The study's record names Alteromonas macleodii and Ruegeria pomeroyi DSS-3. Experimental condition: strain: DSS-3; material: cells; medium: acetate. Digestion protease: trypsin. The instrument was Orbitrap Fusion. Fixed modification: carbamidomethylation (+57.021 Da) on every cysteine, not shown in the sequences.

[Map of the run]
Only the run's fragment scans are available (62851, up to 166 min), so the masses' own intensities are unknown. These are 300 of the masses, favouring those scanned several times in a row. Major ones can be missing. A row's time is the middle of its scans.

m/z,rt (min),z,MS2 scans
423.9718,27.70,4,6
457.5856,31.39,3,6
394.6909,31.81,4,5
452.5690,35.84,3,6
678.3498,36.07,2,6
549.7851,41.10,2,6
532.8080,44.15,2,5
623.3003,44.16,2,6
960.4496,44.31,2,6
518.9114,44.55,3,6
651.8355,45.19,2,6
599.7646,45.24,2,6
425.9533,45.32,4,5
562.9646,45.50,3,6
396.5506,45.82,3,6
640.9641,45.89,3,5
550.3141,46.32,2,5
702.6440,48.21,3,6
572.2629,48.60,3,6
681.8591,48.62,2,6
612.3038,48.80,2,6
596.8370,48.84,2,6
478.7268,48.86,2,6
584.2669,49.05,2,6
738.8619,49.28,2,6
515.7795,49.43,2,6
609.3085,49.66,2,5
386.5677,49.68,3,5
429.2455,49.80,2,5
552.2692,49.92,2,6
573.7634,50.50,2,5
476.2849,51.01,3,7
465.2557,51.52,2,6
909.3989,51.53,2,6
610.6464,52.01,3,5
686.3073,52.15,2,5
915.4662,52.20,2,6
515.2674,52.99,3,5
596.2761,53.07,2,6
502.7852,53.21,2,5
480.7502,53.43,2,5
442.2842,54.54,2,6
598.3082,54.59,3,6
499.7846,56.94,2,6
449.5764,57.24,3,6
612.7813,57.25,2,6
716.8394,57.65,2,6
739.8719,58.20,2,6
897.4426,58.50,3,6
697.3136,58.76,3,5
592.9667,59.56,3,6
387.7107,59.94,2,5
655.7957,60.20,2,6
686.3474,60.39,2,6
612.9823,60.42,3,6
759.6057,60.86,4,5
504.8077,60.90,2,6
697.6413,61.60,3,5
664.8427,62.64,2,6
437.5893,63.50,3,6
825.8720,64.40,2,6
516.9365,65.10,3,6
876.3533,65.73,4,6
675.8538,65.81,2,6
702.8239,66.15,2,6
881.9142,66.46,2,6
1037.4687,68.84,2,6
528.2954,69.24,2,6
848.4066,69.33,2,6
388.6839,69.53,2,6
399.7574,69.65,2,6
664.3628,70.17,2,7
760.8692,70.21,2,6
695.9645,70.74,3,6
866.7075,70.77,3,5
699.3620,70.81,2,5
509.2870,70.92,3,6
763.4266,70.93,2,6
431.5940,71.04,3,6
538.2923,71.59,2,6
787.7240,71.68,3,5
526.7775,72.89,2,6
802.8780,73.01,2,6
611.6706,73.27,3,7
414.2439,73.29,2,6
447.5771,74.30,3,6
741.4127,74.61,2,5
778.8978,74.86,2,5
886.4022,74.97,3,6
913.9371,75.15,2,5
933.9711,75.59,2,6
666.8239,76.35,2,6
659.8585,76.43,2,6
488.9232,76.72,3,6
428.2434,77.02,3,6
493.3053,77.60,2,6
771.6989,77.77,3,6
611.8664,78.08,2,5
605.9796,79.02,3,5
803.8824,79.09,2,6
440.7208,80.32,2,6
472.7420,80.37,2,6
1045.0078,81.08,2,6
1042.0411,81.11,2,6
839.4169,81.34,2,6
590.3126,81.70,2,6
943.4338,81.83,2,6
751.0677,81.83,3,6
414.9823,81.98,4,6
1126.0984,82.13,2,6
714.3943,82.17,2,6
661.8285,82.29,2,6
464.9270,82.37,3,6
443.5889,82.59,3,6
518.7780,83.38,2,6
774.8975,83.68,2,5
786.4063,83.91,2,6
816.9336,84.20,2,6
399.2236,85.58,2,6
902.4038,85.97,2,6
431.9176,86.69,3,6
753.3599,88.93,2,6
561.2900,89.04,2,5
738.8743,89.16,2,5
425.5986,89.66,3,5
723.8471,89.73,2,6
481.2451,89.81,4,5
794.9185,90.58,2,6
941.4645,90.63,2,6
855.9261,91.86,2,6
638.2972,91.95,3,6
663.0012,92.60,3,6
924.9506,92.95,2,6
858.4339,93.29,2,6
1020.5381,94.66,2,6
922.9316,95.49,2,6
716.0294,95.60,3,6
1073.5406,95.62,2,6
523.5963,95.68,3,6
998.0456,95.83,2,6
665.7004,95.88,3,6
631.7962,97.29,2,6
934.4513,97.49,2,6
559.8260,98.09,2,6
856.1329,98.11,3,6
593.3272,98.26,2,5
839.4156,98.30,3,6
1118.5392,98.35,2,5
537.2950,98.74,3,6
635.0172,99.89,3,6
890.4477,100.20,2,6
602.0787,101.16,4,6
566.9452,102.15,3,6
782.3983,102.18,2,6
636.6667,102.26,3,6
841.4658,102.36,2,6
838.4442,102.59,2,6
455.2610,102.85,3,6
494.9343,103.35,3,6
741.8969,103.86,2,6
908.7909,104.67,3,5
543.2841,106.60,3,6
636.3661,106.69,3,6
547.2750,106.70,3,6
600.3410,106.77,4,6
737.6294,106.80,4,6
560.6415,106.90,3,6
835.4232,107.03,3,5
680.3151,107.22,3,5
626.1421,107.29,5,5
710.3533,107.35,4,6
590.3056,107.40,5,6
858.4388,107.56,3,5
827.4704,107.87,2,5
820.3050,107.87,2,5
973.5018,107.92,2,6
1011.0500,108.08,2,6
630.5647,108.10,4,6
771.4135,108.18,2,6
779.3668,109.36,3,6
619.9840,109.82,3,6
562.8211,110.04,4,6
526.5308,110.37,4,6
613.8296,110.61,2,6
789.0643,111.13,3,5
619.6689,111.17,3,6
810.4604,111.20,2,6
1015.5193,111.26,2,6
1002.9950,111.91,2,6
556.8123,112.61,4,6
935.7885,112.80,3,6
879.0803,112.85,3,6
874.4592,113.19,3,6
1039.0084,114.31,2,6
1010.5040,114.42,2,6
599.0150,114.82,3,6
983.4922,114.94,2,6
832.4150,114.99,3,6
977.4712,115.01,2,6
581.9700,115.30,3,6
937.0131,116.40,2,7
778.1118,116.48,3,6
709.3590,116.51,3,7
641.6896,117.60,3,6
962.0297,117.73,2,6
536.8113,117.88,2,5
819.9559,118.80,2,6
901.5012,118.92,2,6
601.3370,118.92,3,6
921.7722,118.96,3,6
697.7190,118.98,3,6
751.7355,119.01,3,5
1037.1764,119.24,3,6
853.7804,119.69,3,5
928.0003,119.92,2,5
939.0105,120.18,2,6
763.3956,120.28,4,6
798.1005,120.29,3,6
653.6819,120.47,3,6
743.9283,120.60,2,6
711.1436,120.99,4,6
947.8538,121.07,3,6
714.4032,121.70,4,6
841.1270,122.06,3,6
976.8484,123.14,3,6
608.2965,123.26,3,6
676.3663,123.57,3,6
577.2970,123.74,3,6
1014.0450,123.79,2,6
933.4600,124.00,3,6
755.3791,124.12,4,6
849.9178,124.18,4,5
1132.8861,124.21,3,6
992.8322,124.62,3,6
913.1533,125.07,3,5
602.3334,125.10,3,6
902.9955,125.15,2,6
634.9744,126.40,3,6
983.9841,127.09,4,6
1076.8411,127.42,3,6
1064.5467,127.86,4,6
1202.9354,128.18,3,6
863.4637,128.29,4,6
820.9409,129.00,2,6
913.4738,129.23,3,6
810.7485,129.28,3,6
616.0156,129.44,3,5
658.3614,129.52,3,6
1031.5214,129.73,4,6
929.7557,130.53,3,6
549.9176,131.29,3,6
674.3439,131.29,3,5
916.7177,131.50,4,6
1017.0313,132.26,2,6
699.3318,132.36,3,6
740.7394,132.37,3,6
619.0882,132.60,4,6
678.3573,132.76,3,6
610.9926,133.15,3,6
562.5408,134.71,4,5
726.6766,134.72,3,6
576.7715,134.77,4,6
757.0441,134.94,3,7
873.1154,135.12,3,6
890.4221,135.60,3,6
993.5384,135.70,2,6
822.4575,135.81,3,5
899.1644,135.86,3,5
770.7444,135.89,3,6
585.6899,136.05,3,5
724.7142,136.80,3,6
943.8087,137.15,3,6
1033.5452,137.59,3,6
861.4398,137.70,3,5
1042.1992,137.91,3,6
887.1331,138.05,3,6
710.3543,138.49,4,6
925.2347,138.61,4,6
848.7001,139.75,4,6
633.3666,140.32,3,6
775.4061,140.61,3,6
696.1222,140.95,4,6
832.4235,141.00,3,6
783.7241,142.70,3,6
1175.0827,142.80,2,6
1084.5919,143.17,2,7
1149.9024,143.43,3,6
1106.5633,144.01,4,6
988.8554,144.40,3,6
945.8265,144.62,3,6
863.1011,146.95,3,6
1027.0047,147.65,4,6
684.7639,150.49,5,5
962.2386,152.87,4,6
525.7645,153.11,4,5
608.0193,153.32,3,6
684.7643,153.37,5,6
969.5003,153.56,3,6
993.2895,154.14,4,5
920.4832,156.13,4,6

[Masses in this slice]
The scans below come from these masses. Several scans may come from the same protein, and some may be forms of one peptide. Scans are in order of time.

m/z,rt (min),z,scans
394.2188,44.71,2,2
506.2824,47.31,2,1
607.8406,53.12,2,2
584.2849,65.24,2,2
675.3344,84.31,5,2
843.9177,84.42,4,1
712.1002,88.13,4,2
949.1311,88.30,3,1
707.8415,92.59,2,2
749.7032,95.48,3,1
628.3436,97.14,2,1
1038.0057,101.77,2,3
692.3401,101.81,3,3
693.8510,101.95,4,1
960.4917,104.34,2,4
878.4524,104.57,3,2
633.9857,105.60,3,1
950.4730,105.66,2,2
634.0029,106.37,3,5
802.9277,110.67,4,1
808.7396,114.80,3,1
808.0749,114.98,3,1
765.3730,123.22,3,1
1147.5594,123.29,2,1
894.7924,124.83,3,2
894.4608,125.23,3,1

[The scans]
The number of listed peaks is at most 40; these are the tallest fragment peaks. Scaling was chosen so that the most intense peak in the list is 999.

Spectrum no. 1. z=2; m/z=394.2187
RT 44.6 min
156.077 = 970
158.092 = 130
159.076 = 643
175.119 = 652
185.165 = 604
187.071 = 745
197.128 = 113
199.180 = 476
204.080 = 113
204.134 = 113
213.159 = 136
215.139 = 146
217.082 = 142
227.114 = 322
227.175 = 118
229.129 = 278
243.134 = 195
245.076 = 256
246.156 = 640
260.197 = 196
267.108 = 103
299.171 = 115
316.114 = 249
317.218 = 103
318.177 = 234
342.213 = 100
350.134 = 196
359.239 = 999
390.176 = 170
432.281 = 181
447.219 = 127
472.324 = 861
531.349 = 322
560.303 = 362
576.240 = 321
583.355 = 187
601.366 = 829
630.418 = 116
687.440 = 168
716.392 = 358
ID: ADELIAR, probability 99%
Protein: Ferric iron ABC transporter, periplasmic ferric iron-binding protein (SPO3287, Q5LNC5)
Peak annotations: 158.092 -> y1-NH3, 159.076 -> a2, 175.119 -> y1, 187.071 -> b2, 199.180 -> int(LI-CO), 215.139 -> int(EL-CO), 217.082 -> int(DE-CO), 227.175 -> int(LI), 229.129 -> y2-NH3, 243.134 -> int(EL), 245.076 -> int(DE), 246.156 -> y2, 316.114 -> b3, 342.213 -> y3-NH3, 359.239 -> y3, 472.324 -> y4, 583.355 -> y5-H2O, 601.366 -> y5, 716.392 -> y6

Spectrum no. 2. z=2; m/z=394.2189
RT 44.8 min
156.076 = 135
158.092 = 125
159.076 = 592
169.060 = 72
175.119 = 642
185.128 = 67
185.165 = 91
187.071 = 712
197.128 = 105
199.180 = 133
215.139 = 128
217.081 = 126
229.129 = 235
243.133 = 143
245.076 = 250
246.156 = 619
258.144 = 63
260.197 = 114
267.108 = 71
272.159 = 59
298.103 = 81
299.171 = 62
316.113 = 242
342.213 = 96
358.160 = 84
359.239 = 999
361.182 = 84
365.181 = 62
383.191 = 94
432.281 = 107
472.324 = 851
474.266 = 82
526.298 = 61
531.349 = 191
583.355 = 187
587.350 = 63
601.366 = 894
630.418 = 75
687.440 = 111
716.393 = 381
The same precursor as scan 1 and at about the same time. Shared peaks include that scan's b2, b3, y1, y2, y3, y4, y5 and y6.
ID: ADELIAR, probability 99%
Protein: Ferric iron ABC transporter, periplasmic ferric iron-binding protein (SPO3287, Q5LNC5)
Peak annotations: 158.092 -> y1-NH3, 159.076 -> a2, 169.060 -> b2-H2O, 175.119 -> y1, 185.128 -> int(IA), 187.071 -> b2, 215.139 -> int(EL-CO), 217.081 -> int(DE-CO), 229.129 -> y2-NH3, 243.133 -> int(EL), 245.076 -> int(DE), 246.156 -> y2, 298.103 -> b3-H2O, 316.113 -> b3, 342.213 -> y3-NH3, 358.160 -> int(DEL), 359.239 -> y3, 472.324 -> y4, 583.355 -> y5-H2O, 601.366 -> y5, 716.393 -> y6

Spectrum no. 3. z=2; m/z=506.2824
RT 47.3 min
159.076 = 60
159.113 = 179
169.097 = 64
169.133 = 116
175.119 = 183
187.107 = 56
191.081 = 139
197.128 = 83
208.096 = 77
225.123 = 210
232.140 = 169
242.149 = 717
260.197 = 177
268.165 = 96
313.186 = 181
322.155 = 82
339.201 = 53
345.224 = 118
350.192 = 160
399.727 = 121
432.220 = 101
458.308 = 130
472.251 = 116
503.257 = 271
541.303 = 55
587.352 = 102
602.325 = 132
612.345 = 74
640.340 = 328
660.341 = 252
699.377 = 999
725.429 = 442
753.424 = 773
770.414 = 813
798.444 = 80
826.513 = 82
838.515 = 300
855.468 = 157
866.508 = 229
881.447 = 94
ID: LQAPVAAEGR, probability 99%
Protein: [acyl-carrier-protein] S-malonyltransferase (SPO0586, Q5LVV9)
Peak annotations: 169.097 -> int(AP), 169.133 -> int(PV-CO), 175.119 -> y1, 197.128 -> int(PV), 225.123 -> b2-NH3, 232.140 -> y2, 242.149 -> b2, 268.165 -> int(APV), 313.186 -> b3, 339.201 -> int(APVA), 350.192 -> y7²⁺, 432.220 -> y4, 503.257 -> y5, 602.325 -> y6, 699.377 -> y7, 770.414 -> y8, 881.447 -> y9-NH3
Likely interfering peptide: SVERPAIIK [z=2] - 187.107 -> b2, 260.197 -> y2, 472.251 -> b4, 640.340 -> b6, 753.424 -> b7, 826.513 -> y7, 866.508 -> b8

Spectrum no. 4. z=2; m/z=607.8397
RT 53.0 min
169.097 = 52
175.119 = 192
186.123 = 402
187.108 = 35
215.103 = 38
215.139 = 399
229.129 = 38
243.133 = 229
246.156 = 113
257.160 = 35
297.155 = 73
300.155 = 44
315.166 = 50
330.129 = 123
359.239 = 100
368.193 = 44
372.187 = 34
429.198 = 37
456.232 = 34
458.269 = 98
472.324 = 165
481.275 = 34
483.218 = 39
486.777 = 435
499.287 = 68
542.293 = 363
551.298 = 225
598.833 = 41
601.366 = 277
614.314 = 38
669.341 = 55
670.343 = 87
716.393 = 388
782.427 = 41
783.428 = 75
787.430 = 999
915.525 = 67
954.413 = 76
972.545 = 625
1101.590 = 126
Against scan 2, this peptide measures about 427.24 Da heavier. Shared peaks include scan 2's y1, y2, y3, y4, y5 and y6. Moved by the same mass: that scan's b2 to 614.314 (b6 here).
ID: IEGKADELIAR, probability 99%
Protein: Ferric iron ABC transporter, periplasmic ferric iron-binding protein (SPO3287, Q5LNC5)
Peak annotations: 175.119 -> y1, 186.123 -> int(GK), 215.139 -> a2, 229.129 -> y2-NH3, 243.133 -> b2, 246.156 -> y2, 257.160 -> int(GKA), 297.155 -> int(EGK-H2O), 300.155 -> b3, 315.166 -> int(EGK), 359.239 -> y3, 372.187 -> int(GKAD), 429.198 -> int(ADEL), 458.269 -> y8²⁺, 472.324 -> y4, 481.275 -> b5-H2O, 486.777 -> y9²⁺, 499.287 -> b5, 542.293 -> y10-H2O²⁺, 551.298 -> y10²⁺, 598.833 -> precursor-H2O²⁺, 601.366 -> y5, 614.314 -> b6, 716.393 -> y6, 787.430 -> y7, 915.525 -> y8, 972.545 -> y9, 1101.590 -> y10

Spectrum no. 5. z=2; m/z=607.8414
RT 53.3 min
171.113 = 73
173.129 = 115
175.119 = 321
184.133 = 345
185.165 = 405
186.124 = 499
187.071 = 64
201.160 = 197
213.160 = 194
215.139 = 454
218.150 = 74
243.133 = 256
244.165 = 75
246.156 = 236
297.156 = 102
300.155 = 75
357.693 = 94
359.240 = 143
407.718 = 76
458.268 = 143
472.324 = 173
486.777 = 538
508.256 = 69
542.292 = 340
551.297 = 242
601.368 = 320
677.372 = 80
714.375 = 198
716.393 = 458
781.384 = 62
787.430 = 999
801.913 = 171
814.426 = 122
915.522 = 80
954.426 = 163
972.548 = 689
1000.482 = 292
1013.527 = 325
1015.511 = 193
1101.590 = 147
Same precursor as scan 4 and at about the same time. Recurring here: scan 4's y6, y7, y8, y8²⁺, y9, y9²⁺, y10 and y10²⁺.
ID: IEGKADELIAR, probability 99%
Protein: Ferric iron ABC transporter, periplasmic ferric iron-binding protein (SPO3287, Q5LNC5)
Peak annotations: 175.119 -> y1, 186.124 -> int(GK), 187.071 -> int(EG), 215.139 -> a2, 243.133 -> b2, 246.156 -> y2, 300.155 -> b3, 359.240 -> y3, 458.268 -> y8²⁺, 472.324 -> y4, 486.777 -> y9²⁺, 542.292 -> y10-H2O²⁺, 551.297 -> y10²⁺, 601.368 -> y5, 716.393 -> y6, 787.430 -> y7, 915.522 -> y8, 972.548 -> y9, 1101.590 -> y10

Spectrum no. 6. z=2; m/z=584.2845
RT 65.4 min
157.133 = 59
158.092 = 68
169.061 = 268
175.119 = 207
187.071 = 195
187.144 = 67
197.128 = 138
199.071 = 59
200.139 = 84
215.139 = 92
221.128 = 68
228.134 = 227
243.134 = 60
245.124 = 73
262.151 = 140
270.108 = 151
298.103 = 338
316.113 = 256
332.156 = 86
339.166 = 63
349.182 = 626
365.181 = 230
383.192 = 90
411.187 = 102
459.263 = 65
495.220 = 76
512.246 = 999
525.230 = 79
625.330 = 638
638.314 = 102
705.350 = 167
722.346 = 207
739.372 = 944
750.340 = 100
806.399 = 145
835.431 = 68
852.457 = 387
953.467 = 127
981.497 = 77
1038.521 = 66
ID: EGELNLYSSR, probability 99%
Protein: Ferric iron ABC transporter, periplasmic ferric iron-binding protein (SPO3287, Q5LNC5)
Peak annotations: 158.092 -> y1-NH3, 169.061 -> b2-H2O, 175.119 -> y1, 187.071 -> b2, 200.139 -> int(LN-CO), 215.139 -> int(EL-CO), 228.134 -> int(LN), 243.134 -> int(EL), 245.124 -> y2-NH3, 262.151 -> y2, 298.103 -> b3-H2O, 316.113 -> b3, 332.156 -> y3-NH3, 349.182 -> y3, 411.187 -> b4-H2O, 495.220 -> y4-NH3, 512.246 -> y4, 525.230 -> b5-H2O, 625.330 -> y5, 638.314 -> b6-H2O, 722.346 -> y6-NH3, 739.372 -> y6, 835.431 -> y7-NH3, 852.457 -> y7, 981.497 -> y8, 1038.521 -> y9

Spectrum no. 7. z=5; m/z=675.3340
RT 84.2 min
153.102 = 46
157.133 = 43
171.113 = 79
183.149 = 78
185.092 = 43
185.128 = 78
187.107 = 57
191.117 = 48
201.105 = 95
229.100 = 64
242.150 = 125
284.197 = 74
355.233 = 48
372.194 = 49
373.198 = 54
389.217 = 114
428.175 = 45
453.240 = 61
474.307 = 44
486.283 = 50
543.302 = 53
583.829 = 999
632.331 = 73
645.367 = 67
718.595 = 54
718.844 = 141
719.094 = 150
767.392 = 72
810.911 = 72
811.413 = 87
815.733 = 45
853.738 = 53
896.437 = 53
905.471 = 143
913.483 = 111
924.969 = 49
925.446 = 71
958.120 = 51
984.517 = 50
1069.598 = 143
ID: IGIAFPSQDAEGAHMNLSGGGVAAHAPNRDNAVK, probability 90%
Protein: Ferric iron ABC transporter, periplasmic ferric iron-binding protein (SPO3287, Q5LNC5)
Peak annotations: 153.102 -> b2-H2O, 171.113 -> b2, 242.150 -> int(GIA), 284.197 -> b3, 355.233 -> b4, 389.217 -> int(GIAF), 428.175 -> int(PSQD), 632.331 -> y12²⁺, 767.392 -> y16²⁺, 810.911 -> y17²⁺, 811.413 -> y17²⁺+i, 853.738 -> y26³⁺, 896.437 -> y27³⁺, 913.483 -> y8, 925.446 -> y28³⁺, 984.517 -> y9

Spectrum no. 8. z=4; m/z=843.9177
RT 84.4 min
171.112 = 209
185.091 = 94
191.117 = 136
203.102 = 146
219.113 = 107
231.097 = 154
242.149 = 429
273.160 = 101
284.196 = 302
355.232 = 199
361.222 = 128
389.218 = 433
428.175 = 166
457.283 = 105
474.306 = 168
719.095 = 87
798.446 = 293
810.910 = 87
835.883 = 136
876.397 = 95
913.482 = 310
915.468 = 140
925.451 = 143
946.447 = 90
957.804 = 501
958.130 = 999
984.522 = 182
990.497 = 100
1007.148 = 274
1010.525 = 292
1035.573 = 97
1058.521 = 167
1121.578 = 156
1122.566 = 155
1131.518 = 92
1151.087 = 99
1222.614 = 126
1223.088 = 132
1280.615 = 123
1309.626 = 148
The same neutral mass as scan 7, at another charge and at about the same time. The peaks in common include that scan's b2, b3, b4, y8, y9, y17²⁺ and y28³⁺.
ID: IGIAFPSQDAEGAHMNLSGGGVAAHAPNRDNAVK, probability 90%
Protein: Ferric iron ABC transporter, periplasmic ferric iron-binding protein (SPO3287, Q5LNC5)
Peak annotations: 171.112 -> b2, 242.149 -> int(GIA), 284.196 -> b3, 355.232 -> b4, 389.218 -> int(GIAF), 428.175 -> int(PSQD), 810.910 -> y17²⁺, 913.482 -> y8, 915.468 -> y19-H2O²⁺, 925.451 -> y28³⁺, 957.804 -> y29³⁺, 984.522 -> y9, 1058.521 -> y21²⁺, 1121.578 -> y10, 1122.566 -> y23²⁺, 1222.614 -> y25²⁺

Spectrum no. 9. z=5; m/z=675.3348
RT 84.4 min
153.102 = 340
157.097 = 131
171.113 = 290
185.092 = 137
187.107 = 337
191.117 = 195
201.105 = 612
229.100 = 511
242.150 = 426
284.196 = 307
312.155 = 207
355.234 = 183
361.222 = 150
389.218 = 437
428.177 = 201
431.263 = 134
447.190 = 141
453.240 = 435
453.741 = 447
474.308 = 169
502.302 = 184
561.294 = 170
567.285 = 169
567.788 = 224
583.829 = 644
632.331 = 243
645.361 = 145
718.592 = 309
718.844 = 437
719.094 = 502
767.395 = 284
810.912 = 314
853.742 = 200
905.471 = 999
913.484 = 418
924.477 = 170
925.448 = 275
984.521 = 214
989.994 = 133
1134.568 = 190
Same precursor as scan 7 and at about the same time. Recurring here: scan 7's b3, b4, y8, y9, y12²⁺, y16²⁺, y17²⁺ and y26³⁺.
ID: IGIAFPSQDAEGAHMNLSGGGVAAHAPNRDNAVK, probability 90%
Protein: Ferric iron ABC transporter, periplasmic ferric iron-binding protein (SPO3287, Q5LNC5)
Peak annotations: 153.102 -> b2-H2O, 171.113 -> b2, 242.150 -> int(GIA), 284.196 -> b3, 355.234 -> b4, 389.218 -> int(GIAF), 428.177 -> int(PSQD), 431.263 -> y4, 474.308 -> a5, 502.302 -> b5, 561.294 -> y10²⁺, 632.331 -> y12²⁺, 767.395 -> y16²⁺, 810.912 -> y17²⁺, 853.742 -> y26³⁺, 913.484 -> y8, 924.477 -> y19²⁺, 984.521 -> y9, 989.994 -> y20²⁺

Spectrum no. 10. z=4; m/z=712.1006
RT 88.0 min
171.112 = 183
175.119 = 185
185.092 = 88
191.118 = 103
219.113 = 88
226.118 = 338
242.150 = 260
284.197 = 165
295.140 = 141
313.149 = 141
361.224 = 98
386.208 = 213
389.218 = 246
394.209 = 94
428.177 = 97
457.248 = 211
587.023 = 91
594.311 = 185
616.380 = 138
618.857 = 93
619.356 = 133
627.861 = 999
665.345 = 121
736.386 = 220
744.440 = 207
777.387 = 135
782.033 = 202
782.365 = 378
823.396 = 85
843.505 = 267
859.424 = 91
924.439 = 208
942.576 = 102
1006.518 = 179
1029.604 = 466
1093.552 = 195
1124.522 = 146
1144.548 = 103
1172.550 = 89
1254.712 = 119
Relative to scan 7, the neutral mass is about 527.26 Da lighter. The peaks in common include that scan's b2 and b3. Moved by the same mass: scan 7's y9 to 457.248 (y4 here).
ID: IGIAFPSQDAEGAHMNLSGGGVAAHAPNR, probability 90%
Protein: Ferric iron ABC transporter, periplasmic ferric iron-binding protein (SPO3287, Q5LNC5)
Peak annotations: 171.112 -> b2, 175.119 -> y1, 242.150 -> int(GIA), 284.197 -> b3, 295.140 -> int(PSQ-H2O), 313.149 -> int(PSQ), 389.218 -> int(GIAF), 428.177 -> int(PSQD), 457.248 -> y4, 594.311 -> y5, 665.345 -> y6, 736.386 -> y7, 782.033 -> y24³⁺, 782.365 -> y24³⁺+i, 1006.518 -> y11, 1093.552 -> y12, 1172.550 -> y24²⁺
Likely interfering peptide: AVPQSVVQTINIR [z=2] - 616.380 -> y5, 744.440 -> y6, 843.505 -> y7, 942.576 -> y8, 1029.604 -> y9, 1254.712 -> y11

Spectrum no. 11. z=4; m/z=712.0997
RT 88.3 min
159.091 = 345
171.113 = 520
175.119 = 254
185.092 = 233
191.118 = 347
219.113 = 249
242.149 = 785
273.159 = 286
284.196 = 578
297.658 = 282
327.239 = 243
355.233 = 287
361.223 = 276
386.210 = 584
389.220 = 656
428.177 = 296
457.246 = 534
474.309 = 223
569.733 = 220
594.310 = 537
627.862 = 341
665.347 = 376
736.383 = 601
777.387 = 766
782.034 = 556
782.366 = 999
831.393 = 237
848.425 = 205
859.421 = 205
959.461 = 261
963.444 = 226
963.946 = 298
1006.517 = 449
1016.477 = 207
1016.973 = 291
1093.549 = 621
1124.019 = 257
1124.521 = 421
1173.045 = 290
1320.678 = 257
The same precursor as scan 10 and at about the same time. Shared peaks include that scan's b3, y1, y5, y6, y7, y11, y12 and y24³⁺.
ID: IGIAFPSQDAEGAHMNLSGGGVAAHAPNR, probability 99%
Protein: Ferric iron ABC transporter, periplasmic ferric iron-binding protein (SPO3287, Q5LNC5)
Peak annotations: 171.113 -> b2, 175.119 -> y1, 185.092 -> int(PS), 191.118 -> int(AF-CO), 219.113 -> int(AF), 242.149 -> int(GIA), 284.196 -> b3, 297.658 -> y5²⁺, 327.239 -> a4, 355.233 -> b4, 386.210 -> y3, 389.220 -> int(GIAF), 428.177 -> int(PSQD), 594.310 -> y5, 665.347 -> y6, 736.383 -> y7, 782.034 -> y24³⁺, 782.366 -> y24³⁺+i, 1006.517 -> y11, 1016.477 -> y21²⁺, 1016.973 -> y21²⁺+i, 1093.549 -> y12, 1124.019 -> y23²⁺, 1124.521 -> y23²⁺+i, 1320.678 -> y14

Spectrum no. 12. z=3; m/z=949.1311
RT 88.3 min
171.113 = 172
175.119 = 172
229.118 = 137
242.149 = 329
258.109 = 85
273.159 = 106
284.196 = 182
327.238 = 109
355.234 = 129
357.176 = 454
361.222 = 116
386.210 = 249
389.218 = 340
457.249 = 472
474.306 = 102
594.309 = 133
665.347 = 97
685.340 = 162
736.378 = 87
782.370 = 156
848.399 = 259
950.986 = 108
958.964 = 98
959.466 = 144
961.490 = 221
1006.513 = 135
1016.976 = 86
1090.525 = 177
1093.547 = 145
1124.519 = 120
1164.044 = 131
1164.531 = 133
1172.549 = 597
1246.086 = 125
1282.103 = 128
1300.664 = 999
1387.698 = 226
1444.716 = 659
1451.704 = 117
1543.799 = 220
Same neutral mass as scan 11, in a different charge state and at about the same time. Shared peaks include scan 11's b4, y1, y3, y5, y6, y7, y11 and y12.
ID: IGIAFPSQDAEGAHMNLSGGGVAAHAPNR, probability 99%
Protein: Ferric iron ABC transporter, periplasmic ferric iron-binding protein (SPO3287, Q5LNC5)
Peak annotations: 171.113 -> b2, 175.119 -> y1, 242.149 -> int(GIA), 258.109 -> int(AEG), 284.196 -> b3, 327.238 -> a4, 355.234 -> b4, 386.210 -> y3, 389.218 -> int(GIAF), 457.249 -> y4, 594.309 -> y5, 665.347 -> y6, 736.378 -> y7, 958.964 -> y20²⁺, 959.466 -> y20²⁺+i, 1006.513 -> y11, 1093.547 -> y12, 1164.044 -> y24-NH3²⁺, 1172.549 -> y24²⁺, 1246.086 -> y25²⁺, 1451.704 -> y15

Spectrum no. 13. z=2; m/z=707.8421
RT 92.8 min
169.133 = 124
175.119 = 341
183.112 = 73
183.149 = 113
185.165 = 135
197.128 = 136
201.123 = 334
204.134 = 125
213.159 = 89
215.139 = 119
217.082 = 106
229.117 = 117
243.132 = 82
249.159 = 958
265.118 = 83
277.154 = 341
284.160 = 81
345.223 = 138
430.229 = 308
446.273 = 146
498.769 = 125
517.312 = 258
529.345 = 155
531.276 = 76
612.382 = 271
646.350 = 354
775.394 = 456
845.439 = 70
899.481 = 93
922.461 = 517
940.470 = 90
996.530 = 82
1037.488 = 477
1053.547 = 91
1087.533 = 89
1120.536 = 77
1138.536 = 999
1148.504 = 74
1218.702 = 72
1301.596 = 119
ID: LYTDFEEATGIR, probability 99%
Protein: Ferric iron ABC transporter, periplasmic ferric iron-binding protein (SPO3287, Q5LNC5)
Peak annotations: 175.119 -> y1, 217.082 -> int(TD), 249.159 -> a2, 265.118 -> int(YT), 277.154 -> b2, 345.223 -> y3, 446.273 -> y4, 517.312 -> y5, 646.350 -> y6, 775.394 -> y7, 922.461 -> y8, 1037.488 -> y9, 1138.536 -> y10, 1301.596 -> y11

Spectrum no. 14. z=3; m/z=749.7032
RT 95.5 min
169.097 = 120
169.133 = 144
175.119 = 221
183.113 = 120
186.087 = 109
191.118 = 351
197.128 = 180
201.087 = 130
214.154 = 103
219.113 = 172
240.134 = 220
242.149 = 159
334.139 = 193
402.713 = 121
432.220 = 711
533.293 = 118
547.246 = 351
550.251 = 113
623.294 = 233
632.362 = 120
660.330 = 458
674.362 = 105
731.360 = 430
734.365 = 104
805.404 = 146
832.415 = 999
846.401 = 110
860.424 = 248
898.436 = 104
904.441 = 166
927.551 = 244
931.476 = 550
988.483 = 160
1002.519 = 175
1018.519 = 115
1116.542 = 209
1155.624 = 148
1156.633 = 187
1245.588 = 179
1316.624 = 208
ID: AFDAIRGEAGQEAVTALDGAER, probability 99%
Protein: [acyl-carrier-protein] S-malonyltransferase (SPO0586, Q5LVV9)
Peak annotations: 175.119 -> y1, 186.087 -> int(GQ), 191.118 -> a2, 201.087 -> int(EA), 219.113 -> b2, 334.139 -> b3, 432.220 -> y4, 547.246 -> y5, 623.294 -> b12²⁺, 660.330 -> y6, 674.362 -> b6, 731.360 -> y7, 832.415 -> y8, 860.424 -> b8, 988.483 -> b10, 1002.519 -> y10, 1116.542 -> b11, 1245.588 -> b12, 1316.624 -> b13

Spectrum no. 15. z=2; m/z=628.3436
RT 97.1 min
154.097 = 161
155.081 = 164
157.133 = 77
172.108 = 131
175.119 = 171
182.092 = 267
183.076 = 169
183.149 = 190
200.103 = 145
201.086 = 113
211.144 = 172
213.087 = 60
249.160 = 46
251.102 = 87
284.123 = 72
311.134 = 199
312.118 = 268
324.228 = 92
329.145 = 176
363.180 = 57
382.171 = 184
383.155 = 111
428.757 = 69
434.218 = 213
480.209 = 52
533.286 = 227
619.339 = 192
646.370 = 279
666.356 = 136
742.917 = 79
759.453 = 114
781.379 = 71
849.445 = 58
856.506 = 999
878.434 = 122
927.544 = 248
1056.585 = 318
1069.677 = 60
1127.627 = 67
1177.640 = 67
ID: QAEAPLLVAMGR, probability 99%
Protein: [acyl-carrier-protein] S-malonyltransferase (SPO0586, Q5LVV9)
Peak annotations: 172.108 -> a2, 175.119 -> y1, 182.092 -> b2-H2O, 183.076 -> b2-NH3, 183.149 -> int(PL-CO), 200.103 -> b2, 201.086 -> int(AE), 211.144 -> int(PL), 311.134 -> b3-H2O, 312.118 -> b3-NH3, 324.228 -> int(PLL), 329.145 -> b3, 363.180 -> y3, 382.171 -> b4-H2O, 383.155 -> b4-NH3, 428.757 -> y8²⁺, 434.218 -> y4, 480.209 -> b5-NH3, 533.286 -> y5, 619.339 -> precursor-H2O²⁺, 646.370 -> y6, 759.453 -> y7, 856.506 -> y8, 927.544 -> y9, 1056.585 -> y10, 1127.627 -> y11

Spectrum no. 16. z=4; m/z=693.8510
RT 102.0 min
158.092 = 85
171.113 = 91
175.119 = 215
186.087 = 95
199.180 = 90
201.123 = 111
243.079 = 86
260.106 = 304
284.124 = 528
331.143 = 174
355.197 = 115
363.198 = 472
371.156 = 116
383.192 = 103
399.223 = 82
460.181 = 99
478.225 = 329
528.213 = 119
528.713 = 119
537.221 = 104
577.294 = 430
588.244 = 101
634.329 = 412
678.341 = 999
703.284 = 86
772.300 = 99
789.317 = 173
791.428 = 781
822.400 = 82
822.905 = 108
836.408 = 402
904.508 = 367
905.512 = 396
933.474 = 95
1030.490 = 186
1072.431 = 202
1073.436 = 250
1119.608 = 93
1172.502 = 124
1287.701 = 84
ID: DELIARMQAEGANSPADVLLTVDTSR, probability 90%
Protein: Ferric iron ABC transporter, periplasmic ferric iron-binding protein (SPO3287, Q5LNC5)
Peak annotations: 158.092 -> y1-NH3, 175.119 -> y1, 186.087 -> int(AN), 201.123 -> int(TV), 260.106 -> int(MQ), 284.124 -> int(PAD), 331.143 -> int(MQA), 363.198 -> y3, 371.156 -> int(SPAD), 383.192 -> int(PADV), 399.223 -> int(ADVL), 478.225 -> y4, 577.294 -> y5, 678.341 -> y6, 791.428 -> y7, 904.508 -> y8, 905.512 -> y8+i

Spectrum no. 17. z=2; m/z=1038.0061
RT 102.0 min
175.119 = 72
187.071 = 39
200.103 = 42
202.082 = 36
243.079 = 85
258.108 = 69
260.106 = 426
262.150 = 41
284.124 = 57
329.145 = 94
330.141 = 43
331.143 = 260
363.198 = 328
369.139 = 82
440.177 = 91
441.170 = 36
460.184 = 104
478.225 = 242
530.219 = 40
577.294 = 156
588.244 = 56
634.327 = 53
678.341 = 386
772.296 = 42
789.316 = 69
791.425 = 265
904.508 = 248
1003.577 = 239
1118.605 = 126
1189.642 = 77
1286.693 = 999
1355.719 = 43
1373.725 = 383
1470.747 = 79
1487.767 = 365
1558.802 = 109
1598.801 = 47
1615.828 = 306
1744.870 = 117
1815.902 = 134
Against scan 16, this peptide measures about 697.38 Da lighter. The peaks in common include that scan's y1, y3, y4, y5, y6, y7 and y8.
ID: MQAEGANSPADVLLTVDTSR, probability 99%
Protein: Ferric iron ABC transporter, periplasmic ferric iron-binding protein (SPO3287, Q5LNC5)
Peak annotations: 175.119 -> y1, 187.071 -> int(EG), 200.103 -> int(QA), 202.082 -> int(NS), 243.079 -> b2-NH3, 258.108 -> int(AEG), 260.106 -> b2, 262.150 -> y2, 284.124 -> int(PAD), 329.145 -> int(QAE), 330.141 -> int(GANS), 331.143 -> b3, 363.198 -> y3, 460.184 -> b4, 478.225 -> y4, 577.294 -> y5, 588.244 -> b6, 678.341 -> y6, 772.296 -> b8-NH3, 789.316 -> b8, 791.425 -> y7, 904.508 -> y8, 1003.577 -> y9, 1118.605 -> y10, 1189.642 -> y11, 1286.693 -> y12, 1355.719 -> y13-H2O, 1373.725 -> y13, 1470.747 -> y14-NH3, 1487.767 -> y14, 1558.802 -> y15, 1598.801 -> y16-NH3, 1615.828 -> y16, 1744.870 -> y17, 1815.902 -> y18

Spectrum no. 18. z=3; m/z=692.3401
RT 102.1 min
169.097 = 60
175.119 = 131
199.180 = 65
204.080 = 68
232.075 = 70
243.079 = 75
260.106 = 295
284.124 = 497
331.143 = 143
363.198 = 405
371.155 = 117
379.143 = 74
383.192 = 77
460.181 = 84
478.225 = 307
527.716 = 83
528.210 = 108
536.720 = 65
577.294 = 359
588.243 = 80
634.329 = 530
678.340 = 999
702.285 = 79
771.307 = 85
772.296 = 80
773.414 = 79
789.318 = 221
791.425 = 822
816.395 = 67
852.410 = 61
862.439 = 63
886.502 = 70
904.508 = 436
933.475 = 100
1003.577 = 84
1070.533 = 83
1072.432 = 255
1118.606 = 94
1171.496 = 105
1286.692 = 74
The same neutral mass as scan 17, in a different charge state and at about the same time. Shared peaks include that scan's y4, y5, y6, y7, y8, y9, y10 and y12.
ID: MQAEGANSPADVLLTVDTSR, probability 99%
Protein: Ferric iron ABC transporter, periplasmic ferric iron-binding protein (SPO3287, Q5LNC5)
Peak annotations: 169.097 -> int(PA), 175.119 -> y1, 243.079 -> b2-NH3, 260.106 -> b2, 284.124 -> int(PAD), 331.143 -> b3, 363.198 -> y3, 371.155 -> int(SPAD), 383.192 -> int(PADV), 460.181 -> b4, 478.225 -> y4, 577.294 -> y5, 588.243 -> b6, 678.340 -> y6, 702.285 -> b7, 771.307 -> b8-H2O, 772.296 -> b8-NH3, 773.414 -> y7-H2O, 789.318 -> b8, 791.425 -> y7, 886.502 -> y8-H2O, 904.508 -> y8, 1003.577 -> y9, 1072.432 -> b11, 1118.606 -> y10, 1171.496 -> b12, 1286.692 -> y12
Likely interfering peptide: GGVCAFVDAEHALDPQYAR [z=3] - 634.329 -> y5, 862.439 -> y7, 933.475 -> y8, 1070.533 -> y9

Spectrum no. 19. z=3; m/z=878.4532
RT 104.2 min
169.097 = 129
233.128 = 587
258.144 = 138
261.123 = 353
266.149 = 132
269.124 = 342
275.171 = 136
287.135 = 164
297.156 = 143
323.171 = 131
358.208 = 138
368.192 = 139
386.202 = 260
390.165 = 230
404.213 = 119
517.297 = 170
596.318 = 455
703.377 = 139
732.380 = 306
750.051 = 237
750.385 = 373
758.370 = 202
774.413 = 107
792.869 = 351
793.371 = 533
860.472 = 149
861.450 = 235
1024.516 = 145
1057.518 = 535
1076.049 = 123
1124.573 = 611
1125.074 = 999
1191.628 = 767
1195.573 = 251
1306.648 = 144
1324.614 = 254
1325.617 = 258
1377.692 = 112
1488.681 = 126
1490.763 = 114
ID: AGVSAPPATYLDLADPAYKGQVCIR, probability 90%
Protein: Ferric iron ABC transporter, periplasmic ferric iron-binding protein (SPO3287, Q5LNC5)
Peak annotations: 258.144 -> int(VSA), 266.149 -> int(APP), 297.156 -> b4-H2O, 358.208 -> a5, 368.192 -> b5-H2O, 386.202 -> b5, 596.318 -> y10²⁺, 732.380 -> y6, 860.472 -> y7, 1076.049 -> y19²⁺, 1124.573 -> y20²⁺, 1125.074 -> y20²⁺+i, 1191.628 -> y10, 1306.648 -> y11, 1377.692 -> y12, 1490.763 -> y13
Likely interfering peptide: GIPYEGNYSAWLEQK [z=2] - 275.171 -> y2, 404.213 -> y3, 517.297 -> y4, 703.377 -> y5, 774.413 -> y6, 861.450 -> y7, 1195.573 -> y10, 1324.614 -> y11

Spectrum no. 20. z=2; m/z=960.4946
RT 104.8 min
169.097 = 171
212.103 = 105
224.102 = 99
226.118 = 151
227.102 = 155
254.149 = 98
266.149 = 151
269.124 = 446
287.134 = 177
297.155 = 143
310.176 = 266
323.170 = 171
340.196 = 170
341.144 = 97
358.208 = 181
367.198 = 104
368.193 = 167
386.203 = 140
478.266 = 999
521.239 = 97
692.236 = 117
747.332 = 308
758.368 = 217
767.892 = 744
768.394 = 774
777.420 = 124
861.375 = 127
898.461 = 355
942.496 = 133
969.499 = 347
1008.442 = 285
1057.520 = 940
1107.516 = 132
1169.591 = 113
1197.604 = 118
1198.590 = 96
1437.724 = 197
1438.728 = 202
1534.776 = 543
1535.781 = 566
Against scan 19, this peptide measures about 713.36 Da lighter. Shared peaks include that scan's b5. Shifted by that mass, divided by the ion's charge: that scan's y10 to 478.266 (y4 here), y20²⁺ to 767.892 (y14²⁺ here).
ID: AGVSAPPATYLDLADPAYK, probability 90%
Protein: Ferric iron ABC transporter, periplasmic ferric iron-binding protein (SPO3287, Q5LNC5)
Peak annotations: 266.149 -> int(APP), 297.155 -> b4-H2O, 310.176 -> y2, 358.208 -> a5, 367.198 -> int(PPAT), 368.193 -> b5-H2O, 386.203 -> b5, 478.266 -> y4, 767.892 -> y14²⁺, 768.394 -> y14²⁺+i, 777.420 -> y7, 1437.724 -> y13, 1438.728 -> y13+i, 1534.776 -> y14, 1535.781 -> y14+i

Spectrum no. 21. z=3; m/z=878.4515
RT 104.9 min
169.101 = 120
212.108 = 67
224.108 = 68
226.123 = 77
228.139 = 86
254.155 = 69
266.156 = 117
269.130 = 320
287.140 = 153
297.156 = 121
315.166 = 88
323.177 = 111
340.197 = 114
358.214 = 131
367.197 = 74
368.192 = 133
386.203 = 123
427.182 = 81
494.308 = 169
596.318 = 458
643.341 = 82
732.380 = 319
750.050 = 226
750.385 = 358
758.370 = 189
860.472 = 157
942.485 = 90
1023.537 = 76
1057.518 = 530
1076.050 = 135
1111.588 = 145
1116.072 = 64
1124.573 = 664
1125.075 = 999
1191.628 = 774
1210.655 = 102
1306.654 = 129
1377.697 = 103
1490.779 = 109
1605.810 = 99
The same precursor as scan 19. Shared peaks include that scan's y7, y10, y10²⁺, y11, y12, y13, y19²⁺ and y20²⁺.
ID: AGVSAPPATYLDLADPAYKGQVCIR, probability 90%
Protein: Ferric iron ABC transporter, periplasmic ferric iron-binding protein (SPO3287, Q5LNC5)
Peak annotations: 297.156 -> b4-H2O, 315.166 -> b4, 367.197 -> int(PPAT), 368.192 -> b5-H2O, 386.203 -> b5, 596.318 -> y10²⁺, 643.341 -> int(PPATYL), 732.380 -> y6, 860.472 -> y7, 942.485 -> b19-H2O²⁺, 1023.537 -> y8, 1076.050 -> y19²⁺, 1124.573 -> y20²⁺, 1125.075 -> y20²⁺+i, 1191.628 -> y10, 1306.654 -> y11, 1377.697 -> y12, 1490.779 -> y13, 1605.810 -> y14

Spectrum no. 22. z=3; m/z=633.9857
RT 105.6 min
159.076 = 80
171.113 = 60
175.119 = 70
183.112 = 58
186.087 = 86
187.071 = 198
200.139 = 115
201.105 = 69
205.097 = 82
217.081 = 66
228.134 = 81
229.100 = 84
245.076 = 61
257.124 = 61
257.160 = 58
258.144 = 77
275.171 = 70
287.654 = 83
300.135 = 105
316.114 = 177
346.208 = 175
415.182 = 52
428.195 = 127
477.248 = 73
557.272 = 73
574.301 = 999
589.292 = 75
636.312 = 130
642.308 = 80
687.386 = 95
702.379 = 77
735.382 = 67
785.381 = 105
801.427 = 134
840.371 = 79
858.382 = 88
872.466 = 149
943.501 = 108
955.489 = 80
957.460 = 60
ID: ADEVNLSEVAANIPMAQK, probability 99%
Protein: Ferric iron ABC transporter, periplasmic ferric iron-binding protein (SPO3287, Q5LNC5)
Peak annotations: 159.076 -> a2, 171.113 -> int(VA), 186.087 -> int(AN), 187.071 -> b2, 200.139 -> int(NL-CO), 201.105 -> int(PM-CO), 217.081 -> int(SE), 228.134 -> int(NL), 229.100 -> int(PM), 245.076 -> int(DE), 257.124 -> int(AAN), 257.160 -> y2-H2O, 258.144 -> y2-NH3, 275.171 -> y2, 287.654 -> y5²⁺, 300.135 -> int(PMA), 316.114 -> b3, 346.208 -> y3, 415.182 -> b4, 428.195 -> int(PMAQ), 477.248 -> y4, 557.272 -> y5-NH3, 574.301 -> y5, 642.308 -> b6, 687.386 -> y6, 801.427 -> y7, 840.371 -> b8-H2O, 858.382 -> b8, 872.466 -> y8, 943.501 -> y9, 957.460 -> b9
Likely interfering peptide: RAVDDLDLGPLVGTAMTR [z=3] - 175.119 -> y1, 636.312 -> y6, 735.382 -> y7, 785.381 -> b7, 955.489 -> b9

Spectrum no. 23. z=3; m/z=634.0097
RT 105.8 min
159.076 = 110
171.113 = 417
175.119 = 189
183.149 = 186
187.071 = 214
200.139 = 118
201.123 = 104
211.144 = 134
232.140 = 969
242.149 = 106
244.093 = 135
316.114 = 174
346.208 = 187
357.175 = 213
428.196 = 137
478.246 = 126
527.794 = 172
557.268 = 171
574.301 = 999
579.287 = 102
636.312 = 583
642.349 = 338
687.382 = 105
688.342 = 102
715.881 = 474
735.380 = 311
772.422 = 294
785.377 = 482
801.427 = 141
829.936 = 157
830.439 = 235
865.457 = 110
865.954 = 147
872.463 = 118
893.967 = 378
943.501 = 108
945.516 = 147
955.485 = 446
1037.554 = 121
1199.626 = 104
ID: LGADLFTQPIRPMIDGR, probability 99%
Protein: [acyl-carrier-protein] S-malonyltransferase (SPO0586, Q5LVV9)
Peak annotations: 171.113 -> b2, 175.119 -> y1, 183.149 -> int(PI-CO), 211.144 -> int(PI), 232.140 -> y2, 242.149 -> b3, 244.093 -> int(GAD), 357.175 -> b4, 527.794 -> y9²⁺, 642.349 -> y11²⁺, 688.342 -> y6, 715.881 -> y12²⁺, 772.422 -> y13²⁺, 829.936 -> y14²⁺, 830.439 -> y14²⁺+i, 865.457 -> y15²⁺, 865.954 -> y15²⁺+i, 893.967 -> y16²⁺, 1037.554 -> y9-NH3
Likely interfering peptide: ADEVNLSEVAANIPMAQK [z=3] - 187.071 -> b2, 316.114 -> b3, 346.208 -> y3, 574.301 -> y5, 687.382 -> y6, 801.427 -> y7, 872.463 -> y8, 943.501 -> y9

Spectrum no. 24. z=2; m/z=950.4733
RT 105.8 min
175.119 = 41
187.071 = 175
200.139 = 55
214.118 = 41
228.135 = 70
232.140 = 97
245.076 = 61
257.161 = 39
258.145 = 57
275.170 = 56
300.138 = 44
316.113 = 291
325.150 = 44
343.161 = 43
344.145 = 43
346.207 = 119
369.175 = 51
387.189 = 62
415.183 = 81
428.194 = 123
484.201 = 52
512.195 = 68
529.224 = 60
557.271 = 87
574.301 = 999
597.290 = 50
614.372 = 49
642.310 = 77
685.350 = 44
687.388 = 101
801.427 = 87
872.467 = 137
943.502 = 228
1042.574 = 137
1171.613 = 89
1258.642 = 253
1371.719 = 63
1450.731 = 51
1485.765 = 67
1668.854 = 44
The same neutral mass as scan 22, at another charge and at about the same time. The peaks in common include that scan's b6, y2, y3, y5, y6, y7, y8 and y9.
ID: ADEVNLSEVAANIPMAQK, probability 99%
Protein: Ferric iron ABC transporter, periplasmic ferric iron-binding protein (SPO3287, Q5LNC5)
Peak annotations: 187.071 -> b2, 200.139 -> int(NL-CO), 214.118 -> int(VN), 228.135 -> int(NL), 245.076 -> int(DE), 257.161 -> y2-H2O, 258.145 -> y2-NH3, 275.170 -> y2, 300.138 -> int(PMA), 316.113 -> b3, 325.150 -> int(EVN-H2O), 343.161 -> int(EVN), 344.145 -> int(DEV), 346.207 -> y3, 387.189 -> a4, 415.183 -> b4, 428.194 -> int(PMAQ), 512.195 -> b5-NH3, 529.224 -> b5, 557.271 -> y5-NH3, 574.301 -> y5, 642.310 -> b6, 687.388 -> y6, 801.427 -> y7, 872.467 -> y8, 943.502 -> y9, 1042.574 -> y10, 1171.613 -> y11, 1258.642 -> y12, 1371.719 -> y13, 1485.765 -> y14

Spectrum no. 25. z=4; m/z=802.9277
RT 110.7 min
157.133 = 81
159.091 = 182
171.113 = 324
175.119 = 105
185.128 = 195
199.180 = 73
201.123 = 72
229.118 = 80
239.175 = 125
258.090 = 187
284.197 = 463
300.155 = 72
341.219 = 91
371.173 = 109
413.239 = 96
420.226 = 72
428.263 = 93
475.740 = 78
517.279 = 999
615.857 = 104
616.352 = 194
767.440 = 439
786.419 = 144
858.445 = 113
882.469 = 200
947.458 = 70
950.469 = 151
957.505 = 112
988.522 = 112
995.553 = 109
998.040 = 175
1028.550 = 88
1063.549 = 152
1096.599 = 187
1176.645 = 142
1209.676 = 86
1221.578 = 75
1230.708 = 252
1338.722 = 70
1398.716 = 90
ID: VALLGPGGDLVATHHAATLPAGSNSVWVPCIK, probability 60%
Protein: Glyoxalase family protein (SPO2566, Q5LQC6), if the peptide is right
Peak annotations: 159.091 -> imm. W, 171.113 -> b2, 284.197 -> b3, 371.173 -> int(PCI), 420.226 -> y3, 517.279 -> y4, 616.352 -> y5, 988.522 -> y8

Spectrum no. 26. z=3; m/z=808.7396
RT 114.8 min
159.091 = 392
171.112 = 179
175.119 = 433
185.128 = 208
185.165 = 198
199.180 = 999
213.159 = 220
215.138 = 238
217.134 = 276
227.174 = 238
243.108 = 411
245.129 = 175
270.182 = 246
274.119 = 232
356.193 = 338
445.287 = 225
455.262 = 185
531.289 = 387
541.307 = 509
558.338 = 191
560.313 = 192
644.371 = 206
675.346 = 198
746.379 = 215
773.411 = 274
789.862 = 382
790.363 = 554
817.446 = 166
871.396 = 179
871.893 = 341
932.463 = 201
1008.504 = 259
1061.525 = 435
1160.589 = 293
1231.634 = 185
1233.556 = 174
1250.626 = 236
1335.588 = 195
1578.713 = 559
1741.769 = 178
ID: LIGGQLVYPFTGEDWADDAARK isolated at M+2, probability 90%
Protein: [acyl-carrier-protein] S-malonyltransferase (SPO0586, Q5LVV9)
Peak annotations: 159.091 -> imm. W, 199.180 -> a2, 227.174 -> b2, 243.108 -> int(GGQ), 356.193 -> int(IGGQ), 445.287 -> y4, 560.313 -> y5, 675.346 -> y6, 746.379 -> y7, 789.862 -> y14²⁺, 790.363 -> y14²⁺+i, 871.396 -> y15²⁺, 871.893 -> y15²⁺+i, 932.463 -> y8, 1233.556 -> y11, 1578.713 -> y14, 1741.769 -> y15

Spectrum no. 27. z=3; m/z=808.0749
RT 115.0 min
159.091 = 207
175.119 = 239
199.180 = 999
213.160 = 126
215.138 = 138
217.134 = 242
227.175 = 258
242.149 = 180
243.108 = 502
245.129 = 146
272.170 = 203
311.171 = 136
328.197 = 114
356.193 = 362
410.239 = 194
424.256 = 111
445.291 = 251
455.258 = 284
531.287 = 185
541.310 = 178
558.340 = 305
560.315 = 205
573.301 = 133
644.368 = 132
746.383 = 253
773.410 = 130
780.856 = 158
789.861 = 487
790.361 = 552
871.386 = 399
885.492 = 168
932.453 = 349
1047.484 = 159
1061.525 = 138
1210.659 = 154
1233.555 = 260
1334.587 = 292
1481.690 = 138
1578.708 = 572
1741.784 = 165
ID: LIGGQLVYPFTGEDWADDAARK, probability 99%
Protein: [acyl-carrier-protein] S-malonyltransferase (SPO0586, Q5LVV9)
Peak annotations: 159.091 -> imm. W, 199.180 -> a2, 213.160 -> int(LV), 217.134 -> int(PF-CO), 227.175 -> b2, 242.149 -> int(QL), 243.108 -> int(GGQ), 245.129 -> int(PF), 356.193 -> int(IGGQ), 445.291 -> y4, 560.315 -> y5, 746.383 -> y7, 780.856 -> y14-H2O²⁺, 789.861 -> y14²⁺, 790.361 -> y14²⁺+i, 871.386 -> y15²⁺, 932.453 -> y8, 1047.484 -> y9, 1233.555 -> y11, 1334.587 -> y12, 1481.690 -> y13, 1578.708 -> y14, 1741.784 -> y15

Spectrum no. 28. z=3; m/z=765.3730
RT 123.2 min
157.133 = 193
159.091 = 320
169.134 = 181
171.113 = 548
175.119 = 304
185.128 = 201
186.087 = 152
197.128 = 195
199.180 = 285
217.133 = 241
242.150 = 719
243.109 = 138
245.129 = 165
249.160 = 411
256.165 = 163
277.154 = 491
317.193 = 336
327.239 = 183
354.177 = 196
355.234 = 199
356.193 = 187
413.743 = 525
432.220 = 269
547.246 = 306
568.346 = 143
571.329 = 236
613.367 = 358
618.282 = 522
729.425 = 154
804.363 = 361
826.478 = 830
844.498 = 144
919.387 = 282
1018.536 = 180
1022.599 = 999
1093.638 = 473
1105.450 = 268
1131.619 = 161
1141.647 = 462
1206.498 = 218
Compared with scan 27, this peptide measures about 128.11 Da lighter. Moved by the same mass: scan 27's y4 to 317.193 (y3 here), y5 to 432.220 (y4 here), y7 to 618.282 (y6 here), y8 to 804.363 (y7 here), y9 to 919.387 (y8 here).
ID: LIGGQLVYPFTGEDWADDAAR, probability 98%
Protein: [acyl-carrier-protein] S-malonyltransferase (SPO0586, Q5LVV9)
Peak annotations: 159.091 -> imm. W, 175.119 -> y1, 199.180 -> a2, 243.109 -> int(GGQ), 317.193 -> y3, 356.193 -> int(IGGQ), 432.220 -> y4, 547.246 -> y5, 618.282 -> y6, 804.363 -> y7, 826.478 -> b8-H2O, 844.498 -> b8, 919.387 -> y8, 1105.450 -> y10, 1206.498 -> y11
Likely interfering peptide: VAALLSGDVDFIAPVPPTDLKR [z=3] - 171.113 -> b2, 242.150 -> b3, 355.234 -> b4, 729.425 -> y6, 1022.599 -> y9, 1093.638 -> y10

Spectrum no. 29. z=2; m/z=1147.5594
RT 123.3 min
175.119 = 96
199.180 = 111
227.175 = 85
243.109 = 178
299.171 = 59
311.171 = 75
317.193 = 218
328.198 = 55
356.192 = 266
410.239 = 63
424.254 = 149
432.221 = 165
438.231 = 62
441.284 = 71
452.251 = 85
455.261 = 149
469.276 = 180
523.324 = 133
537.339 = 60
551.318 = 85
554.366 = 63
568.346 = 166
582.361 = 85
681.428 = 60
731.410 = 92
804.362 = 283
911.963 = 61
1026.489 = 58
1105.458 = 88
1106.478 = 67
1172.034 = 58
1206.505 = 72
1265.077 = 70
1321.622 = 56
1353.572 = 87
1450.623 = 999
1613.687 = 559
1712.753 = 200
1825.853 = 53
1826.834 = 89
The same neutral mass as scan 28, in a different charge state and at about the same time. The peaks in common include that scan's y1, y3, y4, y7, y10 and y11.
ID: LIGGQLVYPFTGEDWADDAAR, probability 99%
Protein: [acyl-carrier-protein] S-malonyltransferase (SPO0586, Q5LVV9)
Peak annotations: 175.119 -> y1, 199.180 -> a2, 227.175 -> b2, 243.109 -> int(GGQ), 299.171 -> int(GQL), 317.193 -> y3, 356.192 -> int(IGGQ), 432.221 -> y4, 441.284 -> a5, 452.251 -> b5-NH3, 469.276 -> b5, 554.366 -> a6, 582.361 -> b6, 681.428 -> b7, 804.362 -> y7, 1105.458 -> y10, 1206.505 -> y11, 1353.572 -> y12, 1450.623 -> y13, 1613.687 -> y14, 1712.753 -> y15, 1825.853 -> y16

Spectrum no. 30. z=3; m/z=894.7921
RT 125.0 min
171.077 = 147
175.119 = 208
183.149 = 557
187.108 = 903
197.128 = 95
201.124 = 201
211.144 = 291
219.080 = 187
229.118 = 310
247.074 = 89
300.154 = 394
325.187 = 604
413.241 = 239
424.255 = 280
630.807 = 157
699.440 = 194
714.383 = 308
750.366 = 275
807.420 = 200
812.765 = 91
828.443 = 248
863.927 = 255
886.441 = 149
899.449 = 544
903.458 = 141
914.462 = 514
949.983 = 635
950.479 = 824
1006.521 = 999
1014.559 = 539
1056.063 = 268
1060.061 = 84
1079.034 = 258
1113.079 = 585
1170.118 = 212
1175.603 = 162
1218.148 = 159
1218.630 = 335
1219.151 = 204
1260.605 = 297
ID: DMPINVLAGDIDAARDPETGLASAIR isolated at M+1, probability 90%
Protein: Ribbon-helix-helix domain-containing protein (SPO1903, Q5LS66)
Peak annotations: 175.119 -> y1, 219.080 -> a2, 247.074 -> b2, 300.154 -> int(IDA), 325.187 -> int(PIN), 424.255 -> int(PINV), 714.383 -> y14²⁺, 828.443 -> y16²⁺, 914.462 -> y18²⁺, 949.983 -> y19²⁺, 950.479 -> y19²⁺+i, 1006.521 -> y20²⁺, 1014.559 -> y10, 1056.063 -> y21²⁺, 1113.079 -> y22²⁺, 1218.148 -> y24²⁺

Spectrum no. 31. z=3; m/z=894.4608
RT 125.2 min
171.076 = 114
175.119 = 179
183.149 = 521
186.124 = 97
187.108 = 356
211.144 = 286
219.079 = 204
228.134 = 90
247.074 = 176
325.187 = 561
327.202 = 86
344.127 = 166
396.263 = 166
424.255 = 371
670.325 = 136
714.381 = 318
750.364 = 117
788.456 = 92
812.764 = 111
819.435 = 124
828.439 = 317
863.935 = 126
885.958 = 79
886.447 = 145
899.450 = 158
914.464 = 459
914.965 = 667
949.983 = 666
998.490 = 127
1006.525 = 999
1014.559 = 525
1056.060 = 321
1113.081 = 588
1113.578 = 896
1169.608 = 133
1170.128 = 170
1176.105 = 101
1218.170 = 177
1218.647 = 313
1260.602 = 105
ID: DMPINVLAGDIDAARDPETGLASAIR, probability 90%
Protein: Ribbon-helix-helix domain-containing protein (SPO1903, Q5LS66)
Peak annotations: 175.119 -> y1, 183.149 -> int(PI-CO), 211.144 -> int(PI), 219.079 -> a2, 228.134 -> int(IN), 247.074 -> b2, 325.187 -> int(PIN), 327.202 -> int(INV), 344.127 -> b3, 424.255 -> int(PINV), 670.325 -> b6, 714.381 -> y14²⁺, 788.456 -> y8, 819.435 -> y16-H2O²⁺, 828.439 -> y16²⁺, 885.958 -> y17²⁺, 914.464 -> y18²⁺, 914.965 -> y18²⁺+i, 949.983 -> y19²⁺, 1006.525 -> y20²⁺, 1014.559 -> y10, 1056.060 -> y21²⁺, 1113.081 -> y22²⁺, 1113.578 -> y22²⁺+i

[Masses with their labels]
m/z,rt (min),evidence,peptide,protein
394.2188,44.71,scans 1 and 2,ADELIAR,"Ferric iron ABC transporter, periplasmic ferric iron-binding protein (Q5LNC5)"
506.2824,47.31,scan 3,LQAPVAAEGR,[acyl-carrier-protein] S-malonyltransferase (Q5LVV9)
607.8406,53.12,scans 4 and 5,IEGKADELIAR,"Ferric iron ABC transporter, periplasmic ferric iron-binding protein (Q5LNC5)"
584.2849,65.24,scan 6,EGELNLYSSR,"Ferric iron ABC transporter, periplasmic ferric iron-binding protein (Q5LNC5)"
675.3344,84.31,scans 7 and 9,IGIAFPSQDAEGAHMNLSGGGVAAHAPNRDNAVK,"Ferric iron ABC transporter, periplasmic ferric iron-binding protein (Q5LNC5)"
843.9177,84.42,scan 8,IGIAFPSQDAEGAHMNLSGGGVAAHAPNRDNAVK,"Ferric iron ABC transporter, periplasmic ferric iron-binding protein (Q5LNC5)"
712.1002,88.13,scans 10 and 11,IGIAFPSQDAEGAHMNLSGGGVAAHAPNR,"Ferric iron ABC transporter, periplasmic ferric iron-binding protein (Q5LNC5)"
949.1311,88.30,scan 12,IGIAFPSQDAEGAHMNLSGGGVAAHAPNR,"Ferric iron ABC transporter, periplasmic ferric iron-binding protein (Q5LNC5)"
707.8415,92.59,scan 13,LYTDFEEATGIR,"Ferric iron ABC transporter, periplasmic ferric iron-binding protein (Q5LNC5)"
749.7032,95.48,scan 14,AFDAIRGEAGQEAVTALDGAER,[acyl-carrier-protein] S-malonyltransferase (Q5LVV9)
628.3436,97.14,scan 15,QAEAPLLVAMGR,[acyl-carrier-protein] S-malonyltransferase (Q5LVV9)
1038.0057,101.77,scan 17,MQAEGANSPADVLLTVDTSR,"Ferric iron ABC transporter, periplasmic ferric iron-binding protein (Q5LNC5)"
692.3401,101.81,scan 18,MQAEGANSPADVLLTVDTSR,"Ferric iron ABC transporter, periplasmic ferric iron-binding protein (Q5LNC5)"
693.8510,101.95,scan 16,DELIARMQAEGANSPADVLLTVDTSR,"Ferric iron ABC transporter, periplasmic ferric iron-binding protein (Q5LNC5)"
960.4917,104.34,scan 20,AGVSAPPATYLDLADPAYK,"Ferric iron ABC transporter, periplasmic ferric iron-binding protein (Q5LNC5)"
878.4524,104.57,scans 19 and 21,AGVSAPPATYLDLADPAYKGQVCIR,"Ferric iron ABC transporter, periplasmic ferric iron-binding protein (Q5LNC5)"
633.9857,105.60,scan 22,ADEVNLSEVAANIPMAQK,"Ferric iron ABC transporter, periplasmic ferric iron-binding protein (Q5LNC5)"
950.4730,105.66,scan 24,ADEVNLSEVAANIPMAQK,"Ferric iron ABC transporter, periplasmic ferric iron-binding protein (Q5LNC5)"
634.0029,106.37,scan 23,LGADLFTQPIRPMIDGR,[acyl-carrier-protein] S-malonyltransferase (Q5LVV9)
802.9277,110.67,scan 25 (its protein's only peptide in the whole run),VALLGPGGDLVATHHAATLPAGSNSVWVPCIK (uncertain),"Glyoxalase family protein (Q5LQC6), if the peptide is right (rests on one peptide)"
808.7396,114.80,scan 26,LIGGQLVYPFTGEDWADDAARK isolated at M+2,[acyl-carrier-protein] S-malonyltransferase (Q5LVV9)
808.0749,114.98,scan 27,LIGGQLVYPFTGEDWADDAARK,[acyl-carrier-protein] S-malonyltransferase (Q5LVV9)
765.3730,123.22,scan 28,LIGGQLVYPFTGEDWADDAAR,[acyl-carrier-protein] S-malonyltransferase (Q5LVV9)
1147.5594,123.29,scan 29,LIGGQLVYPFTGEDWADDAAR,[acyl-carrier-protein] S-malonyltransferase (Q5LVV9)
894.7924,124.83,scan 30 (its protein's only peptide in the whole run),DMPINVLAGDIDAARDPETGLASAIR isolated at M+1,Ribbon-helix-helix domain-containing protein (Q5LS66) (rests on one peptide)
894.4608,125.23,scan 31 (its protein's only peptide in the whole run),DMPINVLAGDIDAARDPETGLASAIR,Ribbon-helix-helix domain-containing protein (Q5LS66) (rests on one peptide)

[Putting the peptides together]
- Scans 1, 2, 4, 5, 6, 7, 8, 9, 10, 11, 12, 13, 16, 17, 18, 19, 20, 21, 22 and 24: 11 peptides of Ferric iron ABC transporter, periplasmic ferric iron-binding protein (SPO3287, Q5LNC5). These scans cover residues 34-43, 51-62, 66-96, 144-168, 250-283 and 324-341 of its 349 residues.
- Scans 3, 14, 15, 23, 26, 27, 28 and 29: 6 peptides of [acyl-carrier-protein] S-malonyltransferase (SPO0586, Q5LVV9). These scans cover residues 36-57, 130-151, 216-225, 228-244 and 324-335 of its 345 residues.